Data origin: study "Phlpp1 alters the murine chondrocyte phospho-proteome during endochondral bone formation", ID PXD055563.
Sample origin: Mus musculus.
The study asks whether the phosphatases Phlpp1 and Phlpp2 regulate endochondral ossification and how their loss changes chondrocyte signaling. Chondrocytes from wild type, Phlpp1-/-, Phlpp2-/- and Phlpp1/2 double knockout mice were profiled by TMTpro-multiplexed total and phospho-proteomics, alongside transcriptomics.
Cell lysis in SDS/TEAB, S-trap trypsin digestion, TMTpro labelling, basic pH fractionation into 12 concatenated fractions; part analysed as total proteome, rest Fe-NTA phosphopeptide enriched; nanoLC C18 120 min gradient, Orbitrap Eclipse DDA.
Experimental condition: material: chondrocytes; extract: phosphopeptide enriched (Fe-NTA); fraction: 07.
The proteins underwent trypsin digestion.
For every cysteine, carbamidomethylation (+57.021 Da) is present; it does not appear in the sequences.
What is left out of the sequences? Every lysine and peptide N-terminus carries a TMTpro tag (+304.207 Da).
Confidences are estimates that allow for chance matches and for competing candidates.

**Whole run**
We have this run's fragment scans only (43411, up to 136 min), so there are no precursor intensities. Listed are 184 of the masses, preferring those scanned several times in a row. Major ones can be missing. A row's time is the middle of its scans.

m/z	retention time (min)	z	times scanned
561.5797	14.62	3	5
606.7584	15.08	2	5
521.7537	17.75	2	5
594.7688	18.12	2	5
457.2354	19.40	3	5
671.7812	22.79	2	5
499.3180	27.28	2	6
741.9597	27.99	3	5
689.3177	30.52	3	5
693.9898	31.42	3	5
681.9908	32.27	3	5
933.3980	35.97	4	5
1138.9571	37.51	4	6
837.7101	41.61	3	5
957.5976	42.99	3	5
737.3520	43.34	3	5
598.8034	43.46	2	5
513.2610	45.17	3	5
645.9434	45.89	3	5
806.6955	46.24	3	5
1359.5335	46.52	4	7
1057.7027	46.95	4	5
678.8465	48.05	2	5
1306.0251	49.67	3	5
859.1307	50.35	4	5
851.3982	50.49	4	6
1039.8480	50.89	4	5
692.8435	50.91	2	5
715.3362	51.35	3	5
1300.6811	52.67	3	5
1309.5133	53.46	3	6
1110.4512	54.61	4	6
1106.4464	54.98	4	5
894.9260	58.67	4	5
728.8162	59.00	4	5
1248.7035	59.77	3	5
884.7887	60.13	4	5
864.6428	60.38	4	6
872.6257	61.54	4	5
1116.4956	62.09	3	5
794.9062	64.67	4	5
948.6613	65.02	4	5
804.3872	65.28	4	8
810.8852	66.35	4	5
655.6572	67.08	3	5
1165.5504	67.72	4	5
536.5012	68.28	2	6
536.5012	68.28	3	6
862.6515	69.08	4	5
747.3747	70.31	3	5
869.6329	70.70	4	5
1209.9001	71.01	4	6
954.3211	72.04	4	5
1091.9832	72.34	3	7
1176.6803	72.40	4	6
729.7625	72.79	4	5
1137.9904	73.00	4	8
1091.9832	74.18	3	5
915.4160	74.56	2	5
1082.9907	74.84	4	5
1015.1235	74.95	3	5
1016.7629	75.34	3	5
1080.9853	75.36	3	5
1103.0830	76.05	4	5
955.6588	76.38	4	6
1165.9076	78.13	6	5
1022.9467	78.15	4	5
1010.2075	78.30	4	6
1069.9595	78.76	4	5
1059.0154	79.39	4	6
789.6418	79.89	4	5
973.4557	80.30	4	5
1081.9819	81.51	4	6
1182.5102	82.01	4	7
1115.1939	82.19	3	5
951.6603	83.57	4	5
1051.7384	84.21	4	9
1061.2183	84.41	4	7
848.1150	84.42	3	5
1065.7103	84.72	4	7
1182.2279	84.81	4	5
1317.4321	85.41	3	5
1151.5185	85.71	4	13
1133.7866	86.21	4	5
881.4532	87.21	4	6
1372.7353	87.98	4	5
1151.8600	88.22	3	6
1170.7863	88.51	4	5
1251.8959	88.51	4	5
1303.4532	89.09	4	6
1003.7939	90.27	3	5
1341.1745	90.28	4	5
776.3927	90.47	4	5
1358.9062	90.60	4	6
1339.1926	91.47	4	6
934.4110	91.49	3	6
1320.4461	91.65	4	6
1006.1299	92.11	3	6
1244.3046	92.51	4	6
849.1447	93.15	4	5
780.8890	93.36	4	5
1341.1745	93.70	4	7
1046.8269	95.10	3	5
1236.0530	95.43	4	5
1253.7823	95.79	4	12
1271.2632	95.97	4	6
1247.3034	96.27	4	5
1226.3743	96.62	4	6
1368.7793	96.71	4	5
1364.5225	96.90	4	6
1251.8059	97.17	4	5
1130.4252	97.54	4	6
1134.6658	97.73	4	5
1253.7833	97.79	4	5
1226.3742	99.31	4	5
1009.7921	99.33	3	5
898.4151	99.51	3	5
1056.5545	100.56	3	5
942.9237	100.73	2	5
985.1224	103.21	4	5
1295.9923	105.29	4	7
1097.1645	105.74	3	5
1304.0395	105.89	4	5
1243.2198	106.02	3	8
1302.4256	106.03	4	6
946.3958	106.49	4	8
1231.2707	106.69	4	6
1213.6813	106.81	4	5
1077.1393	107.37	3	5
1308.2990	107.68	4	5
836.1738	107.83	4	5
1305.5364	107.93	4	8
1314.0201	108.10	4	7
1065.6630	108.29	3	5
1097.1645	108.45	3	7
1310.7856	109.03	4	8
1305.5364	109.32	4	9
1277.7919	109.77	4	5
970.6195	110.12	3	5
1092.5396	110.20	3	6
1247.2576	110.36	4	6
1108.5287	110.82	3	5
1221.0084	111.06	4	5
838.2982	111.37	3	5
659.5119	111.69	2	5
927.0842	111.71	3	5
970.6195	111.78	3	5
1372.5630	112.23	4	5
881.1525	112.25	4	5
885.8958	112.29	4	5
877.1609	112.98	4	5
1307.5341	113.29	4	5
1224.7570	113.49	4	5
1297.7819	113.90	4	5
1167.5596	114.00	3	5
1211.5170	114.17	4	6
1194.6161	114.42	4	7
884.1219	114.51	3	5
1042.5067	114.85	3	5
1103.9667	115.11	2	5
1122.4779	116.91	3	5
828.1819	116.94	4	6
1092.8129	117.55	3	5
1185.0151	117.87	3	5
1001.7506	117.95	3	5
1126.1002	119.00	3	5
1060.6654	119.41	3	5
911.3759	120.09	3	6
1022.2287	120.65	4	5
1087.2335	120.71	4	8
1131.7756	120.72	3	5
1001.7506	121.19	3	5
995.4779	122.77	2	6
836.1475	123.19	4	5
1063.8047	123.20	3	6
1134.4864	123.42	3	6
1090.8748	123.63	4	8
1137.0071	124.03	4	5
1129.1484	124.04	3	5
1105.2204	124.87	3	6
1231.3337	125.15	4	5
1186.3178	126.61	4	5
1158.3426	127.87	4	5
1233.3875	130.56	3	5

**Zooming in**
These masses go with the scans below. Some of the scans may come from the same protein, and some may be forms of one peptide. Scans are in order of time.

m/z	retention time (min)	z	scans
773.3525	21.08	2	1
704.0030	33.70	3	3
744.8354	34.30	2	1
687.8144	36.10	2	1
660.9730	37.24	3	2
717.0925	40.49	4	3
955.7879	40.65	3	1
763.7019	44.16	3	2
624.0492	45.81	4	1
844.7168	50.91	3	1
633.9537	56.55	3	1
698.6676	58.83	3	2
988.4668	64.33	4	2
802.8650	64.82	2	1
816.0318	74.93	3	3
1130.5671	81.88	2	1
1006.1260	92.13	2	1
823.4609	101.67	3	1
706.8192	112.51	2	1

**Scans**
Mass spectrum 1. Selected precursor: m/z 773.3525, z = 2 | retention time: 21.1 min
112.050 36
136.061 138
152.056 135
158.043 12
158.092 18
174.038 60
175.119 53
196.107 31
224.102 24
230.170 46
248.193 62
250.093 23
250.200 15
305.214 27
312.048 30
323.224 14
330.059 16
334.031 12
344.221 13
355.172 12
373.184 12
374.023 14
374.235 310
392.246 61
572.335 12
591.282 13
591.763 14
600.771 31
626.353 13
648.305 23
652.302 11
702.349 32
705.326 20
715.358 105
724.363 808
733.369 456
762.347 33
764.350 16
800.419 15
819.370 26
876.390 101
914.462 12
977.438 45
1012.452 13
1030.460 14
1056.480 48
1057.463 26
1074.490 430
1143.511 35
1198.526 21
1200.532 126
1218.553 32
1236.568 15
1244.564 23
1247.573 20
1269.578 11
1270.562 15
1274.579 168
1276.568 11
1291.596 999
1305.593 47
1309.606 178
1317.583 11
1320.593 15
Peaks accounted for:
175.119,y1 +R
591.282,y7
648.305,y8 +G
705.326,y9 +G
762.347,y10 +G
819.370,y11 +G
876.390,y12 +G
977.438,y13 +T
1074.490,y14 +P
158.092,y1-NH3
373.184,y4-NH3
1056.480,y14-H2O
1057.463,y14-NH3
572.335,b3-H3PO4
652.302,b3-H2O
800.419,b7-H3PO4
914.462,b9-H3PO4
724.363,precursor-H3PO4++
764.350,precursor-H2O++
305.214,intact tag
Likeliest peptide: S[+79.9663]PTGGGGGGGSGGTR (prob. 99%)

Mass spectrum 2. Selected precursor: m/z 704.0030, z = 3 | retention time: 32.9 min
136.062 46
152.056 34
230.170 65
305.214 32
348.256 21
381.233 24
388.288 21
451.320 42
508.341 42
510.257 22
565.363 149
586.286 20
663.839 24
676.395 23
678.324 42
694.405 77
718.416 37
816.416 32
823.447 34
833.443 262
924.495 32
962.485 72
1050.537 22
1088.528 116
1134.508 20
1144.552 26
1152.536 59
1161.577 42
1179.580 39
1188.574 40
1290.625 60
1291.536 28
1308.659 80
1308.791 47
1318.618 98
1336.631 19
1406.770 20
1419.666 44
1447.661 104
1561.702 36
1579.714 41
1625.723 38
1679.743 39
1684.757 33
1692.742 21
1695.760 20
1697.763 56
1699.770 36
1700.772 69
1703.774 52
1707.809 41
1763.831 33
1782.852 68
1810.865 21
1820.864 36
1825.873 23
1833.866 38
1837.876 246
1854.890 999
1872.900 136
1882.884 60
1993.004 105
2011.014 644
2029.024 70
Peaks accounted for:
451.320,y1 +K
508.341,y2 +G
565.363,y3 +G
694.405,y4 +E
823.447,y5 +E
924.495,y6 +T
718.416,b4
833.443,b5 +D
962.485,b6 +E
510.257,b7++ +G
676.395,y4-H2O
1050.537,y8-H3PO4
1179.580,y9-H3PO4
816.416,b5-NH3
1088.528,b8-H3PO4
1318.618,b10-H3PO4
1447.661,b11-H3PO4
1561.702,b13-H3PO4
305.214,intact tag
Likeliest peptide: GRAEDEGS[+79.9663]TEEGGK (prob. 98%)

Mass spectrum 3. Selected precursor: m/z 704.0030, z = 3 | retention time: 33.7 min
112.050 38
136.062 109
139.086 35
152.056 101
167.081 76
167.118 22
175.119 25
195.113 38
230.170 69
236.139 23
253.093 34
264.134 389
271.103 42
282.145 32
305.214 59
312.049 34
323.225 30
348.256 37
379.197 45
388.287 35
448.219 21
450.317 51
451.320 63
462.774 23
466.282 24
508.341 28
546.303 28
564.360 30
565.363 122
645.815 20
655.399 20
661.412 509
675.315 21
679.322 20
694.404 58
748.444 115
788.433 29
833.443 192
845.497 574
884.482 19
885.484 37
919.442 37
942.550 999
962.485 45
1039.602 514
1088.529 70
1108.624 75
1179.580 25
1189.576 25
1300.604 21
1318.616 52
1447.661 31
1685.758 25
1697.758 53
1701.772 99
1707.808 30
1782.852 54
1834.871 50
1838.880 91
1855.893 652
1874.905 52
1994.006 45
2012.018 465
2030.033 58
The same precursor as scan 2. Recurring here: that scan's b5, b6, y1, y2, y3 and y4.
Peaks accounted for:
451.320,y1 +K
508.341,y2 +G
565.363,y3 +G
694.404,y4 +E
833.443,b5
962.485,b6 +E
1179.580,y9-H3PO4
1088.529,b8-H3PO4
1189.576,b9-H3PO4
1318.616,b10-H3PO4
1447.661,b11-H3PO4
305.214,intact tag
Likeliest peptide: GRAEDEGS[+79.9663]TEEGGK (prob. 75%); alternatively GRAEDEGST[+79.9663]EEGGK (prob. 15%)

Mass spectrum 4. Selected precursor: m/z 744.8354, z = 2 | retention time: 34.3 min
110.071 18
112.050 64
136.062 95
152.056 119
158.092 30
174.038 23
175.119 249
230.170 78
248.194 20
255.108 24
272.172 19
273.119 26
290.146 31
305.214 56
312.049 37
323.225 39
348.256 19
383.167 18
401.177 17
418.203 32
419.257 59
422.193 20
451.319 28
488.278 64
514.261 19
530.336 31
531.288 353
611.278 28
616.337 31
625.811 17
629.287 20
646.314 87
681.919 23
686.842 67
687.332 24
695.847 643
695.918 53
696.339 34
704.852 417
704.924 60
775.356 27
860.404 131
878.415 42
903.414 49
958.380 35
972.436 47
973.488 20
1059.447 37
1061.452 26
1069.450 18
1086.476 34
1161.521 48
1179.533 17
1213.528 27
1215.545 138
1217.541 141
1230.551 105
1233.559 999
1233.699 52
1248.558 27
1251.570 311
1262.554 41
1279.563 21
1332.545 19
Peaks accounted for:
175.119,y1 +R
290.146,y2 +D
418.203,y3 +Q
531.288,y4 +L
646.314,y5 +D
775.356,y6 +E
903.414,y7 +Q
419.257,b1 +N
958.380,b5
158.092,y1-NH3
273.119,y2-NH3
401.177,y3-NH3
514.261,y4-NH3
629.287,y5-NH3
972.436,y8-H3PO4
488.278,b2-H3PO4
616.337,b3-H3PO4
860.404,b5-H3PO4
973.488,b6-H3PO4
695.847,precursor-H3PO4++
305.214,intact tag
Likeliest peptide: NS[+79.9663]QEDLQDR (prob. 99%)

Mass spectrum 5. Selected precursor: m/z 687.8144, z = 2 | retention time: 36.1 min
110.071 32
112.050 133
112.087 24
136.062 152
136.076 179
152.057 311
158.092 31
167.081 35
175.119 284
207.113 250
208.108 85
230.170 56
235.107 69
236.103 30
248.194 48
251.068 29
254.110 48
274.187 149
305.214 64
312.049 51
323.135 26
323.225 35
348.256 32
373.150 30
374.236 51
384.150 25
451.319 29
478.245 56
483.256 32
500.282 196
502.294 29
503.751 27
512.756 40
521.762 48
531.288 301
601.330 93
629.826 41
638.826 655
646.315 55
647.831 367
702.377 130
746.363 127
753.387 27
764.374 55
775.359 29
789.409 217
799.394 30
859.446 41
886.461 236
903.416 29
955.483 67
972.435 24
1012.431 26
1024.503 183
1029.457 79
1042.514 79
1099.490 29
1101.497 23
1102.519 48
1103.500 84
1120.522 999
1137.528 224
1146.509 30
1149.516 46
Compared with scan 4, this peptide measures about 114.04 Da lighter. The peaks in common include scan 4's y1, y4, y5, y6 and y7.
Peaks accounted for:
175.119,y1 +R
531.288,y4 +LQD
646.315,y5 +D
775.359,y6 +E
903.416,y7 +Q
158.092,y1-NH3
502.294,b2-H3PO4
746.363,b4-H3PO4
859.446,b5-H3PO4
638.826,precursor-H3PO4++
112.087,immonium R-NH3
305.214,intact tag
Likeliest peptide: S[+79.9663]QEDLQDR (prob. 99%)

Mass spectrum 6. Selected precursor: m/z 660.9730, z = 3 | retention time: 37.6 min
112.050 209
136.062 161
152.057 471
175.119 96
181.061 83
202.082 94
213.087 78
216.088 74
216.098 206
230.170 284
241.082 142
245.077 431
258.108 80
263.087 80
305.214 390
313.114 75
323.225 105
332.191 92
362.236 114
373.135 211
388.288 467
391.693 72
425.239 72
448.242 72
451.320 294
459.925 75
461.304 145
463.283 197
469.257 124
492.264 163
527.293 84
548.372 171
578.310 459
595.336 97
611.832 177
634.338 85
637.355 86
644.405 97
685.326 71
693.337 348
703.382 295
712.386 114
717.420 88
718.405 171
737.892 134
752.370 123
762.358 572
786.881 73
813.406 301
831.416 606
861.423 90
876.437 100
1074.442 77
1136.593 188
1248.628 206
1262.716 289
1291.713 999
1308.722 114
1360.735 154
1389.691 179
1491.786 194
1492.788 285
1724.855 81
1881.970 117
Peaks accounted for:
263.087,y2 +ED
362.236,b1 +G
463.283,b2 +T
578.310,b3 +D
693.337,b4 +D
1389.691,b7 +S[+79.9663]PK
752.370,b8++ +N
245.077,y2-H2O
373.135,y3-H2O
762.358,b5-H3PO4
1291.713,b7-H3PO4
703.382,b8-H3PO4++
1492.788,b9-H3PO4
786.881,b9-H2O++
644.405,int PKN
305.214,intact tag
Likeliest peptide: GTDDS[+79.9663]PKNSQED (prob. 99%)

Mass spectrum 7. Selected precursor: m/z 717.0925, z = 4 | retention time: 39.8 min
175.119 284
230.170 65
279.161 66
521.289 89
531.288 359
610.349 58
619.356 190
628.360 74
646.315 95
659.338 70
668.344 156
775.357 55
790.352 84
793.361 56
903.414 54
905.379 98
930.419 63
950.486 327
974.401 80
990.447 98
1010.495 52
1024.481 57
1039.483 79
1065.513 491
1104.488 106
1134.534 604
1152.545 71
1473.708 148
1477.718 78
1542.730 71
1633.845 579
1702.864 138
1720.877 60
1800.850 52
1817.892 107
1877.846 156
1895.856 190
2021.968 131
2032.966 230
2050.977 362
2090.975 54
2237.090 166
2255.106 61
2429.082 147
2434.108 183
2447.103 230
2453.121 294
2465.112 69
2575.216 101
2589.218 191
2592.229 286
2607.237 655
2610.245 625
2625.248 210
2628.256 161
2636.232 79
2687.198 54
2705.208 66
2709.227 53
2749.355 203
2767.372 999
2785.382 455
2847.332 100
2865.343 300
Relative to scan 4, this peptide measures about 1376.68 Da heavier. Recurring here: scan 4's y1, y4, y5, y6 and y7.
Peaks accounted for:
175.119,y1 +R
531.288,y4 +LQD
646.315,y5 +D
775.357,y6 +E
903.414,y7 +Q
990.447,y8 +S
1104.488,y9 +N
1633.845,y11 +PK
1800.850,y12 +S[+79.9663]
521.289,b2 +TD
950.486,b6
1065.513,b7 +D
1702.864,y12-H3PO4
1817.892,y13-H3PO4
1134.534,b8-H3PO4
2237.090,b15-H3PO4
2865.343,precursor
Likeliest peptide: TDRGTDDS[+79.9663]PKNSQEDLQDR (prob. 99%)

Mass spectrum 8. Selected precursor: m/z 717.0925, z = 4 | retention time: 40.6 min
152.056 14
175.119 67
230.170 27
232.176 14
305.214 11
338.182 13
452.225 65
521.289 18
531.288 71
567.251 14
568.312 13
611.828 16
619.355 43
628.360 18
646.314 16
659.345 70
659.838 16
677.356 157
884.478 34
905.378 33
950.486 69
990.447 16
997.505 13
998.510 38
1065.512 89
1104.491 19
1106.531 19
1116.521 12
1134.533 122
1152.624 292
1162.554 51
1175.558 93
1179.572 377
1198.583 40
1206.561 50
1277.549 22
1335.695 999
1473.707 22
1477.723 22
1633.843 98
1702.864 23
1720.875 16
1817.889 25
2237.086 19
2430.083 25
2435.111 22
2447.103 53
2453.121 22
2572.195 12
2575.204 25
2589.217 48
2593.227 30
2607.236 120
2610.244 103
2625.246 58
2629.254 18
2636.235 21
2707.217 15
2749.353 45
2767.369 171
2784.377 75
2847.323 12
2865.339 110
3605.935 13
Same precursor as scan 7. Recurring here: scan 7's b6, b7, y1, y4, y5, y8, y9 and y11.
Peaks accounted for:
175.119,y1 +R
531.288,y4 +LQD
646.314,y5 +D
990.447,y8 +SQE
1104.491,y9 +N
1633.843,y11 +PK
521.289,b2 +TD
950.486,b6
1065.512,b7 +D
1702.864,y12-H3PO4
1817.889,y13-H3PO4
1134.533,b8-H3PO4
2237.086,b15-H3PO4
2865.339,precursor
305.214,intact tag
Likeliest peptide: TDRGTDDS[+79.9663]PKNSQEDLQDR (prob. 99%)

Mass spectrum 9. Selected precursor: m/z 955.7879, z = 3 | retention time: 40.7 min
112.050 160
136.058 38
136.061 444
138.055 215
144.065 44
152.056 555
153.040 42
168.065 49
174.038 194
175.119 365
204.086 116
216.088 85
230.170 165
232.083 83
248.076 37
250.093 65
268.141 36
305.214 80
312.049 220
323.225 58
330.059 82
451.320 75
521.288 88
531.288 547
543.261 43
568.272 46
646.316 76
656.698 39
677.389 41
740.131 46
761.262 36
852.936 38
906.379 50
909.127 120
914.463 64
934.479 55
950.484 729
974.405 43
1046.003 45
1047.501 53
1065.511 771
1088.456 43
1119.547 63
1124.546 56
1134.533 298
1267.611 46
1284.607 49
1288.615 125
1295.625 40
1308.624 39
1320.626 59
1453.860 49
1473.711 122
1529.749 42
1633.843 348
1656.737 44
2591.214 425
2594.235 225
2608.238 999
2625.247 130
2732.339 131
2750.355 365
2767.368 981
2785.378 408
Same neutral mass as scan 7, in a different charge state. Recurring here: that scan's b2, b6, b7, y1, y4, y5 and y11.
Peaks accounted for:
175.119,y1 +R
531.288,y4 +LQD
646.316,y5 +D
1633.843,y11
521.288,b2 +TD
677.389,b3 +R
950.484,b6 +GTD
1065.511,b7 +D
1046.003,b13++
1288.615,b17++
1047.501,b7-H2O
1134.533,b8-H3PO4
305.214,intact tag
Likeliest peptide: TDRGTDDS[+79.9663]PKNSQEDLQDR (prob. 99%)

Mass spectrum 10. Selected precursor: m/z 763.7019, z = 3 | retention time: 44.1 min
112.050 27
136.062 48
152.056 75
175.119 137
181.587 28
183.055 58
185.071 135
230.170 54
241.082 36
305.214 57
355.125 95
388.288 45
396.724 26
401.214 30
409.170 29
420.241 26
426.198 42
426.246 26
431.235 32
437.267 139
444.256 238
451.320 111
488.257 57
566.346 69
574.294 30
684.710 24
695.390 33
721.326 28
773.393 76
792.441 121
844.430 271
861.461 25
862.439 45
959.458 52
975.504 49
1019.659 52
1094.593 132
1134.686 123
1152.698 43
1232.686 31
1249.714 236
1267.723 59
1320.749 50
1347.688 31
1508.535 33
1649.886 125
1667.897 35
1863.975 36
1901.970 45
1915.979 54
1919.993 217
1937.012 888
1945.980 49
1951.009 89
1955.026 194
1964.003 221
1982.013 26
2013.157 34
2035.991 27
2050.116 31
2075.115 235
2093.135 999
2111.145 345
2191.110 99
Peaks accounted for:
175.119,y1 +R
444.256,y4 +PTA
1232.686,b5
1347.688,b6 +D
426.246,y4-H2O
773.393,y7-H3PO4
844.430,y8-H3PO4
959.458,y9-H3PO4
1019.659,b4-H3PO4
1134.686,b5-H3PO4
1249.714,b6-H3PO4
1320.749,b7-H3PO4
1945.980,b12-H3PO4
305.214,intact tag
Likeliest peptide: RKGS[+79.9663]DDAPYS[+79.9663]PTAR (prob. 98%)

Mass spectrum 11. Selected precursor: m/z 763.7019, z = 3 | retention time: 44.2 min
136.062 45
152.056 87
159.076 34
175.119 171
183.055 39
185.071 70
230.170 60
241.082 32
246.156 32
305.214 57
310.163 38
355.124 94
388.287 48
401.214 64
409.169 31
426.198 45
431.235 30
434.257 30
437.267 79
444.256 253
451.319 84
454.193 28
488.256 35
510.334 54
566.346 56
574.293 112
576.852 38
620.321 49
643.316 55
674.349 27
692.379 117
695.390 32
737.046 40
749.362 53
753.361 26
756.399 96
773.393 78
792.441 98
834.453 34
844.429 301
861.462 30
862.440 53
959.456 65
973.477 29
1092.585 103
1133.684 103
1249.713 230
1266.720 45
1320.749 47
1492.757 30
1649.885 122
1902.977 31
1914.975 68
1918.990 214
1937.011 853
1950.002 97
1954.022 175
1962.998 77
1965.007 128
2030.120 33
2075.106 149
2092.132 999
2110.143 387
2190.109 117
Peaks accounted for:
175.119,y1 +R
246.156,y2 +A
444.256,y4 +PT
674.349,b6++
773.393,y7-H3PO4
844.429,y8-H3PO4
959.456,y9-H3PO4
510.334,b4-H3PO4++
1249.713,b6-H3PO4
1320.749,b7-H3PO4
973.477,b12-H3PO4++
305.214,intact tag
Likeliest peptide: RKGS[+79.9663]DDAPYS[+79.9663]PTAR (prob. 98%)

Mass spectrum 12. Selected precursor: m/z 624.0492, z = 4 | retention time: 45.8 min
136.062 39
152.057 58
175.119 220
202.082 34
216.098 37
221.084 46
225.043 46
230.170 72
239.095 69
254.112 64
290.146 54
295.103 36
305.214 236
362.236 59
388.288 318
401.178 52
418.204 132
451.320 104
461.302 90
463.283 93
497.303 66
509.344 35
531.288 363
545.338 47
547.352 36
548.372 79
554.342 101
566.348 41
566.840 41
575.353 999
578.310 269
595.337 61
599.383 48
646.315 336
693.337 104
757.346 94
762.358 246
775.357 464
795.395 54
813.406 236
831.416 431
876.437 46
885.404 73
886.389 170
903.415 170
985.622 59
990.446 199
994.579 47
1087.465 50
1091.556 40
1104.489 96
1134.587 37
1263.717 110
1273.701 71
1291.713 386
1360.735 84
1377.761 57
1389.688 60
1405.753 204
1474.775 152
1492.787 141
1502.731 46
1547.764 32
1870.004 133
Against scan 7, the neutral mass is about 372.17 Da lighter. Recurring here: scan 7's y1, y4, y5, y6, y7, y8 and y9. Shifted by that mass: scan 7's b6 to 578.310 (b3 here), b7 to 693.337 (b4 here).
Peaks accounted for:
175.119,y1 +R
290.146,y2 +D
418.204,y3 +Q
531.288,y4 +L
646.315,y5 +D
775.357,y6 +E
903.415,y7 +Q
990.446,y8 +S
1104.489,y9 +N
362.236,b1 +G
463.283,b2 +T
578.310,b3 +D
693.337,b4 +D
1389.688,b7 +S[+79.9663]PK
401.178,y3-NH3
757.346,y6-H2O
885.404,y7-H2O
886.389,y7-NH3
1087.465,y9-NH3
762.358,b5-H3PO4
1291.713,b7-H3PO4
1405.753,b8-H3PO4
1492.787,b9-H3PO4
202.082,int NS
216.098,int SQ
547.352,int KN
305.214,intact tag
Likeliest peptide: GTDDS[+79.9663]PKNSQEDLQDR (prob. 99%)

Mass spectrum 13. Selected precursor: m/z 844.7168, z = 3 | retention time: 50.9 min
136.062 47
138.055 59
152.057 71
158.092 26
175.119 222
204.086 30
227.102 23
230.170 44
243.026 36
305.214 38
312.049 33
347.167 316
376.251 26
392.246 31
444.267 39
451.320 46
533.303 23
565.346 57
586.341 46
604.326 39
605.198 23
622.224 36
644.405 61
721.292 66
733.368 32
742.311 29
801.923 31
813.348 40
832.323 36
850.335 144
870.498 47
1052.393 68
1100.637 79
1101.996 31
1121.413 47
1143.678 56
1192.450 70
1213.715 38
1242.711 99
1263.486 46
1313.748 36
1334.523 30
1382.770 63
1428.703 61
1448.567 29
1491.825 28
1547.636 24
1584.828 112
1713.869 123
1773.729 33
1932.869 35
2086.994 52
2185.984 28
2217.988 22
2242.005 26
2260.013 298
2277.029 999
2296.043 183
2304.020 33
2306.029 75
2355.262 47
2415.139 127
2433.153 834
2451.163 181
Peaks accounted for:
175.119,y1 +R
347.167,y3 +GD
622.224,y5 +CD
721.292,y6 +V
850.335,y7 +E
1052.393,y9 +SD
444.267,b5++
1100.637,b7 +VN
586.341,b8++ +A
1242.711,b9 +A
1313.748,b10 +A
2185.984,b17
158.092,y1-NH3
605.198,y5-NH3
832.323,y7-H2O
1121.413,y10-H3PO4
1192.450,y11-H3PO4
1263.486,y12-H3PO4
1334.523,y13-H3PO4
1448.567,y14-H3PO4
1547.636,y15-H3PO4
1773.729,y17-H3PO4
644.405,b3-NH3
870.498,b5-NH3
1382.770,b11-H3PO4
1584.828,b13-H3PO4
1713.869,b14-H3PO4
305.214,intact tag
Likeliest peptide: TVRPEVNAAAS[+79.9663]SDEVCDGDR (prob. 98%)

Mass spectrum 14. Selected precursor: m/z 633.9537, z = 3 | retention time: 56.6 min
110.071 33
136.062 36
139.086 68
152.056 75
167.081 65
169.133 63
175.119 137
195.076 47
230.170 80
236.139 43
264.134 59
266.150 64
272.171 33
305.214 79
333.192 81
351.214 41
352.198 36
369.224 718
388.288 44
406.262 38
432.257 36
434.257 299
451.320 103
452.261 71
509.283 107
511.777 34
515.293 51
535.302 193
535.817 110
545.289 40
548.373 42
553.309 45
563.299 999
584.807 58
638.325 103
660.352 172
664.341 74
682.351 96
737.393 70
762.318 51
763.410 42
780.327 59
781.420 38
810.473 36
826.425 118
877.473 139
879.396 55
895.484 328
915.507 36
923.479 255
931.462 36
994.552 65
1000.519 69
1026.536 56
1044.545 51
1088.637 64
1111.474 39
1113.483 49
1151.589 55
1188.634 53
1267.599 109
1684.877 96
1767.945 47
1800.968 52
Peaks accounted for:
175.119,y1 +R
272.171,y2 +P
369.224,y3 +P
780.327,y6 +ETT[+79.9663]
879.396,y7 +V
434.257,b1 +E
563.299,b2 +E
660.352,b3 +P
351.214,y3-H2O
352.198,y3-NH3
452.261,y4-H3PO4
553.309,y5-H3PO4
682.351,y6-H3PO4
762.318,y6-H2O
781.420,y7-H3PO4
545.289,b2-H2O
826.425,b5-H3PO4
923.479,b6-H3PO4
1151.589,b8-H3PO4
406.262,a1
535.302,a2
305.214,intact tag
Likeliest peptide: EEPPS[+79.9663]PVETT[+79.9663]PPR (prob. 98%)

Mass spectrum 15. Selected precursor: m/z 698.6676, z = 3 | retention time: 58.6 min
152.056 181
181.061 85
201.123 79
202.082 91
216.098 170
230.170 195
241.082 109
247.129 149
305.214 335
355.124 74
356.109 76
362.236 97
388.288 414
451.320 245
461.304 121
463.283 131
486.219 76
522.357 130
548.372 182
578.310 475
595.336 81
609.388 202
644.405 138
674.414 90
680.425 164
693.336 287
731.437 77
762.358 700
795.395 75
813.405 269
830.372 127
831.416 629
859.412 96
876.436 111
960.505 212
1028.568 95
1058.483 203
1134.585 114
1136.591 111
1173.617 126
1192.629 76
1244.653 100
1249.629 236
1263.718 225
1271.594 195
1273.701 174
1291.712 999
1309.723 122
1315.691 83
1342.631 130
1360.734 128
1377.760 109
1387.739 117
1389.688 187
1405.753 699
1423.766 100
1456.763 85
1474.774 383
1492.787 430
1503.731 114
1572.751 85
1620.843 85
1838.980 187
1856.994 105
Compared with scan 6, this peptide measures about 113.08 Da heavier. Recurring here: that scan's b1, b2, b3, b4 and b7.
Peaks accounted for:
247.129,y2 +DL
362.236,b1 +G
463.283,b2 +T
578.310,b3 +D
693.336,b4 +D
1389.688,b7 +S[+79.9663]PK
1503.731,b8 +N
486.219,y4-H2O
762.358,b5-H3PO4
859.412,b6-H3PO4
1291.712,b7-H3PO4
1405.753,b8-H3PO4
1492.787,b9-H3PO4
1572.751,b9-H2O
1620.843,b10-H3PO4
644.405,int PKN
731.437,int PKNS
305.214,intact tag
Likeliest peptide: GTDDS[+79.9663]PKNSQEDL (prob. 99%)

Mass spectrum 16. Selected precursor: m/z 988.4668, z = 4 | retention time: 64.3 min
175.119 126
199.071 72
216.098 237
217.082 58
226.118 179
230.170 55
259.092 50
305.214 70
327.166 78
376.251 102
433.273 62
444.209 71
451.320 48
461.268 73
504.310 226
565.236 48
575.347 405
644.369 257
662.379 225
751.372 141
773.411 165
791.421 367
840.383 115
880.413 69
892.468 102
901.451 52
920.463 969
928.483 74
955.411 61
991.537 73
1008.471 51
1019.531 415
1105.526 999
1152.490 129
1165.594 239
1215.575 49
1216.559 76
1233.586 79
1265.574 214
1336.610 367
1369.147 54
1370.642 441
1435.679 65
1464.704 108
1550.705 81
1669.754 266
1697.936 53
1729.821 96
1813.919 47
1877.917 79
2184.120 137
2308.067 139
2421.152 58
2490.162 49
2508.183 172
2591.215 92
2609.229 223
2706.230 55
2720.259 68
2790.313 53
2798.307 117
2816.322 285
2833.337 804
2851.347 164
Peaks accounted for:
175.119,y1 +R
226.118,y3++ +FE
751.372,y6 +ATQ
880.413,y7 +E
1008.471,y8 +Q
1105.526,y9 +P
1233.586,y10 +Q
1370.642,y11 +H
1669.754,y14 +PSD
376.251,b1 +A
433.273,b2 +G
504.310,b3 +A
575.347,b4 +A
662.379,b5 +S
791.421,b6 +E
920.463,b7 +E
1019.531,b8 +V
1216.559,b32+++
1215.575,y10-H2O
2308.067,y21-H2O
2421.152,y22-H2O
2508.183,y23-H3PO4
2609.229,y24-H3PO4
1369.147,y25-H3PO4++
644.369,b5-H2O
773.411,b6-H2O
2184.120,b20-H3PO4
892.468,a7
991.537,a8
199.071,int SE-H2O
217.082,int SE
259.092,int EE
327.166,int PQT
565.236,int PSDHQ
305.214,intact tag
Likeliest peptide: AGAASEEVPQTS[+79.9663]LSSARPGTPSDHQPQEATQFER (prob. 60%); alternatively AGAASEEVPQT[+79.9663]SLSSARPGTPSDHQPQEATQFER (prob. 15%); alternatively AGAASEEVPQTSLSSARPGT[+79.9663]PSDHQPQEATQFER (prob. 10%)

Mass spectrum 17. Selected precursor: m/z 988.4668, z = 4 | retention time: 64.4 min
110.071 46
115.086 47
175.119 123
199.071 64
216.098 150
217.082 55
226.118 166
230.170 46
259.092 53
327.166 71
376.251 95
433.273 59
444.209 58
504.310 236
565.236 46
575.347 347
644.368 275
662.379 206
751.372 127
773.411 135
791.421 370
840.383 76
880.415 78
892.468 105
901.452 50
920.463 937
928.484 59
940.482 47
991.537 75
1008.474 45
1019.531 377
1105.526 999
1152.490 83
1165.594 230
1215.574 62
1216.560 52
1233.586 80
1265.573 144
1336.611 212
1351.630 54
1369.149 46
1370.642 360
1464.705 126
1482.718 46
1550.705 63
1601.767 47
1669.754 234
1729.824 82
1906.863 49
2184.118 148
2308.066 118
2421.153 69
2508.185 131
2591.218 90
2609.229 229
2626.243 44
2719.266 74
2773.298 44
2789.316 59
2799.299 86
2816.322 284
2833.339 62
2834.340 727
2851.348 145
Peaks accounted for:
175.119,y1 +R
226.118,y3++ +FE
751.372,y6 +ATQ
880.415,y7 +E
1008.474,y8 +Q
1105.526,y9 +P
1233.586,y10 +Q
1370.642,y11 +H
1669.754,y14 +PSD
376.251,b1 +A
433.273,b2 +G
504.310,b3 +A
575.347,b4 +A
662.379,b5 +S
791.421,b6 +E
920.463,b7 +E
1019.531,b8 +V
1216.560,b32+++
1215.574,y10-H2O
1906.863,y17-H2O
2308.066,y21-H2O
2421.153,y22-H2O
2508.185,y23-H3PO4
2609.229,y24-H3PO4
1369.149,y25-H3PO4++
2834.340,y26-H3PO4
644.368,b5-H2O
773.411,b6-H2O
2184.118,b20-H3PO4
892.468,a7
991.537,a8
199.071,int SE-H2O
217.082,int SE
259.092,int EE
327.166,int PQT
565.236,int PSDHQ
110.071,immonium H
Likeliest peptide: AGAASEEVPQTS[+79.9663]LSSARPGTPSDHQPQEATQFER (prob. 50%); alternatively AGAASEEVPQTSLSSARPGT[+79.9663]PSDHQPQEATQFER (prob. 30%); alternatively AGAASEEVPQT[+79.9663]SLSSARPGTPSDHQPQEATQFER (prob. 15%)

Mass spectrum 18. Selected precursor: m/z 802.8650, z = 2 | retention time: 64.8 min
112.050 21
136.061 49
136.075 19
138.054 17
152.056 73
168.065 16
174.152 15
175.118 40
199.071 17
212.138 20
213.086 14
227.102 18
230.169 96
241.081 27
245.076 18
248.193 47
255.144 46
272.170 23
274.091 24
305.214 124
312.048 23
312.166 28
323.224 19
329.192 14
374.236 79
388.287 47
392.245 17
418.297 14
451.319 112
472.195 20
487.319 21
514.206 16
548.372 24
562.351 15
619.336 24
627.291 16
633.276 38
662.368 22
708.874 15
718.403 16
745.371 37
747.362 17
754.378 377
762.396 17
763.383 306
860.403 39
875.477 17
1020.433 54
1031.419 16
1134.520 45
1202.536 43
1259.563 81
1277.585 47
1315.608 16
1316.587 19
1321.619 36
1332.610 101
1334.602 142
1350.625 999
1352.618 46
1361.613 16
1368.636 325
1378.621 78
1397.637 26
Peaks accounted for:
175.118,y1 +R
272.170,y2 +P
329.192,y3 +G
633.276,y6 +GSC
860.403,y8 +NL
1020.433,y9 +C
255.144,y2-NH3
312.166,y3-NH3
472.195,y4-NH3
487.319,b2-H3PO4
305.214,intact tag
Likeliest peptide: S[+79.9663]LCNLGSCGPR (prob. 90%)

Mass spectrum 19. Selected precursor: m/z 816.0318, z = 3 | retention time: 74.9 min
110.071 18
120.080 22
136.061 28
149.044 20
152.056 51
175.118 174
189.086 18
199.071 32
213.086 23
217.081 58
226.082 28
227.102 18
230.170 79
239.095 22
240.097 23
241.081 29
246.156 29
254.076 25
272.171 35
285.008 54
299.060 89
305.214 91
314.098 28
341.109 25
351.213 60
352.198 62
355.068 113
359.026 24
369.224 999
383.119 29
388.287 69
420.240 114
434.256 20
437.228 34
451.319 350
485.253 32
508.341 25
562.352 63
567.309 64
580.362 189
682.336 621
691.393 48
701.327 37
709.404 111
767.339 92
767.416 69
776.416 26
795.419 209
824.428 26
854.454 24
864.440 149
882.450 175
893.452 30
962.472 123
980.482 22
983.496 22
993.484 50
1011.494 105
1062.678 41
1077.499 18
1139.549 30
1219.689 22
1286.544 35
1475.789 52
Peaks accounted for:
451.319,y1 +K
580.362,y2 +E
709.404,y3 +E
824.428,y4 +D
420.240,b1 +D
567.309,b2 +F
682.336,b3 +D
795.419,b4 +I
882.450,b5 +S
1011.494,b6 +E
1139.549,b7 +Q
562.352,y2-H2O
691.393,y3-H2O
893.452,y5-H3PO4
980.482,y6-H3PO4
864.440,b5-H2O
993.484,b6-H2O
854.454,a5
983.496,a6
189.086,int SE-CO
199.071,int SE-H2O
217.081,int SE
120.080,immonium F
305.214,intact tag
Likeliest peptide: DFDISEQNDSS[+79.9663]DEEK (prob. 55%); alternatively DFDISEQNDS[+79.9663]SDEEK (prob. 40%)

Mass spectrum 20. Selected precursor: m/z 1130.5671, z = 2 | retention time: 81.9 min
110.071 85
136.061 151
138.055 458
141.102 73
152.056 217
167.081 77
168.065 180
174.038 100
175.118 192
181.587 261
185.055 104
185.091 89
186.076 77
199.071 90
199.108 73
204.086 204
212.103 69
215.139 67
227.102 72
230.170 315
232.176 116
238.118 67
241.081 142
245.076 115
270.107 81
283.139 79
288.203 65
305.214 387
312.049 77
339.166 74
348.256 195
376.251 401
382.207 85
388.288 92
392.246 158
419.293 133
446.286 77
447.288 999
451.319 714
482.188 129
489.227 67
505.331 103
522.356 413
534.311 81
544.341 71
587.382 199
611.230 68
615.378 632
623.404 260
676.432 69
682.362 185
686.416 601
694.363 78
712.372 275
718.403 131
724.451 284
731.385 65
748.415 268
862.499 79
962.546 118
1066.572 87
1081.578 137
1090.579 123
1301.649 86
Peaks accounted for:
175.118,y1 +R
392.246,b1 +S
505.331,b2 +I
748.415,b4 +QD
962.546,b6 +LT
712.372,y7-H3PO4
615.378,b3-H2O
731.385,b4-NH3
305.214,intact tag
Likeliest peptide: SIQDLTVTGTEPGQVSS[+79.9663]R selected as M+1 (prob. 30%); alternatively SIQDLTVTGTEPGQVS[+79.9663]SR selected as M+1 (prob. 20%); alternatively another sequence or form (prob. 50%)

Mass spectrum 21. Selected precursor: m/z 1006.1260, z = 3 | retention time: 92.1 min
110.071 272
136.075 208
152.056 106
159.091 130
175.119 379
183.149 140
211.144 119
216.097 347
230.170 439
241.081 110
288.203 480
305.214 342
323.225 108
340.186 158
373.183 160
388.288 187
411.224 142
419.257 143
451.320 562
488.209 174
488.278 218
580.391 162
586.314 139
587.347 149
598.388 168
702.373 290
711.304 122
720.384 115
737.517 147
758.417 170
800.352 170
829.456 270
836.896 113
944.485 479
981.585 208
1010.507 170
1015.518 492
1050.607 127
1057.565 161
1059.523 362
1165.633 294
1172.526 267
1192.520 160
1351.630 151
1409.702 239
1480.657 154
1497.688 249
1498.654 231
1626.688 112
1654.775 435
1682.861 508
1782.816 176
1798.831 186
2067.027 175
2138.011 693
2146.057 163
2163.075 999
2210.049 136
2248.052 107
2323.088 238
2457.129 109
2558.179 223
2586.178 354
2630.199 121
Peaks accounted for:
451.320,y1 +K
598.388,y2 +F
758.417,y3 +C
829.456,y4 +A
944.485,y5 +D
1057.565,y6 +L
419.257,b1 +N
800.352,b4 +S[+79.9663]VD
488.278,b2-H3PO4
587.347,b3-H3PO4
702.373,b4-H3PO4
1059.523,b7-H3PO4
1351.630,b9-H3PO4
110.071,immonium H
136.075,immonium Y
305.214,intact tag
Likeliest peptide: NS[+79.9663]VDLEDYEEQDHLDACFK selected as M+1 (prob. 98%)

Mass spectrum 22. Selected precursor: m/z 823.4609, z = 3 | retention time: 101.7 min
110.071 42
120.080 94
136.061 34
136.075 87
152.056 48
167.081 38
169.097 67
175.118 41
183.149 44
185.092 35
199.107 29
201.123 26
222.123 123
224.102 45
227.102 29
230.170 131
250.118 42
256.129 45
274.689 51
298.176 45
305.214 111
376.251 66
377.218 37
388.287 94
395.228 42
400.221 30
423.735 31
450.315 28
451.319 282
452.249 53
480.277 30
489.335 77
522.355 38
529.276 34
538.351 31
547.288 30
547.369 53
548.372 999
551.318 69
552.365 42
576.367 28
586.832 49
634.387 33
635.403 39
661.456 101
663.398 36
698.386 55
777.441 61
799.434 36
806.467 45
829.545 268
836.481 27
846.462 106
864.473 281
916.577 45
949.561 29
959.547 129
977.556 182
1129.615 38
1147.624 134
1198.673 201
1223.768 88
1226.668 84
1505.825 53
Peaks accounted for:
451.319,y1 +K
548.372,y2 +P
274.689,y2++
661.456,y3 +L
829.545,y5 +PA
916.577,y6 +S
1223.768,y9 +PPL
846.462,y13++
376.251,b1 +A
489.335,b2 +L
576.367,b3 +S
663.398,b4 +S
777.441,b6 +GG
864.473,b7 +S
977.556,b8 +I
959.547,b8-H2O
1147.624,b10-H3PO4
635.403,a4
836.481,a7
949.561,a8
167.081,int SP-H2O
169.097,int PA
185.092,int SP
201.123,int LS
256.129,int SPA
298.176,int PLS
395.228,int PPLS
305.214,intact tag
Likeliest peptide: ALSSGGSITS[+79.9663]PPLSPALPK (prob. 95%)

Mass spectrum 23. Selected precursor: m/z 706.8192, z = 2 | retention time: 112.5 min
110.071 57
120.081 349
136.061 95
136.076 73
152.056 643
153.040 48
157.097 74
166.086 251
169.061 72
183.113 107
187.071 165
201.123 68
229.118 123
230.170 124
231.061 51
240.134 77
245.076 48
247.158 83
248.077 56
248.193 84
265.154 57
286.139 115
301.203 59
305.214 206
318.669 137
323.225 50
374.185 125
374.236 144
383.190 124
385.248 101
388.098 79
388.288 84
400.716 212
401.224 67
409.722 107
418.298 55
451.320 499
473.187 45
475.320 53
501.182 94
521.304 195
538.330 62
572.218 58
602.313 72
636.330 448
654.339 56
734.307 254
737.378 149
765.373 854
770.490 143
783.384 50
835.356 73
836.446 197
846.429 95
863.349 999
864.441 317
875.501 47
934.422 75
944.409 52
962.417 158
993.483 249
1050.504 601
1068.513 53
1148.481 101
Peaks accounted for:
166.086,y1 +F
265.154,y2 +V
734.307,b3 +S[+79.9663]FD
863.349,b4 +E
962.417,b5 +V
1148.481,b7 +EG
521.304,b2-H3PO4
636.330,b3-H3PO4
765.373,b4-H3PO4
864.441,b5-H3PO4
944.409,b5-H2O
993.483,b6-H3PO4
1050.504,b7-H3PO4
835.356,a4
934.422,a5
157.097,int GV
169.061,int EG-H2O
187.071,int EG
201.123,int EV-CO
229.118,int EV
245.076,int DE
286.139,int VEG
473.187,int DEVE
120.081,immonium F
305.214,intact tag
Likeliest peptide: S[+79.9663]FDEVEGVF (prob. 99%)

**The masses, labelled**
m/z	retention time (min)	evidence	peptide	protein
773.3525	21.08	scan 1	S[+79.9663]PTGGGGGGGSGGTR	Zswim8
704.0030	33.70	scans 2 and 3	GRAEDEGS[+79.9663]TEEGGK	Tceal5
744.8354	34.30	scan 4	NS[+79.9663]QEDLQDR	Tceal5 (or a close relative)
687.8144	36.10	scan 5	S[+79.9663]QEDLQDR	Tceal5 (or a close relative)
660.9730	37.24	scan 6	GTDDS[+79.9663]PKNSQED	Tceal5 (or a close relative)
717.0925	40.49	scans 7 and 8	TDRGTDDS[+79.9663]PKNSQEDLQDR	Tceal5 (or a close relative)
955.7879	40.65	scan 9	TDRGTDDS[+79.9663]PKNSQEDLQDR	Tceal5 (or a close relative)
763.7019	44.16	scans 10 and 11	RKGS[+79.9663]DDAPYS[+79.9663]PTAR	Phf2
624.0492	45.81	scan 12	GTDDS[+79.9663]PKNSQEDLQDR	Tceal5 (or a close relative)
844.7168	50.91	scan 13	TVRPEVNAAAS[+79.9663]SDEVCDGDR	Phf2
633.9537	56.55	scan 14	EEPPS[+79.9663]PVETT[+79.9663]PPR	Phf2
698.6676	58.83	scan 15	GTDDS[+79.9663]PKNSQEDL	Tceal5 (or a close relative)
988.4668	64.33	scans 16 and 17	AGAASEEVPQTS[+79.9663]LSSARPGTPSDHQPQEATQFER (site uncertain)	Gigyf2
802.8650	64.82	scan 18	S[+79.9663]LCNLGSCGPR	-
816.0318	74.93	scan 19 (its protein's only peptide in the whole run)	DFDISEQNDSS[+79.9663]DEEK (site uncertain)	Dnajc1 (rests on one peptide)
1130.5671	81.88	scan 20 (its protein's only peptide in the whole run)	SIQDLTVTGTEPGQVSS[+79.9663]R selected as M+1 (only a guess)	Map3k7, if the peptide is right (rests on one peptide)
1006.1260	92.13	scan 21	NS[+79.9663]VDLEDYEEQDHLDACFK selected as M+1	Phf2
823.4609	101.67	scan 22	ALSSGGSITS[+79.9663]PPLSPALPK	Gigyf2
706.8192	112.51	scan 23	S[+79.9663]FDEVEGVF	Gigyf2

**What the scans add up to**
- Scans 2, 3, 4, 5, 6, 7, 8, 9, 12 and 15: 7 peptides of Transcription elongation factor A protein-like 5 (Tceal5, Q8CCT4). These scans cover residues 16-29 and 113-131 of its 200 residues. 6 of the peptides could also come from a close relative.
- Scans 10, 11, 13, 14 and 21: 4 peptides of Lysine-specific demethylase PHF2 (Phf2, Q9WTU0). These scans cover residues 448-467, 470-482, 847-865 and 890-903 of its 1096 residues.
- Scans 16, 17, 22 and 23: 3 peptides of GRB10 interacting GYF protein 2 (Gigyf2, G3UYR9). These scans cover residues 17-35, 140-148 and 357-390 of its 877 residues.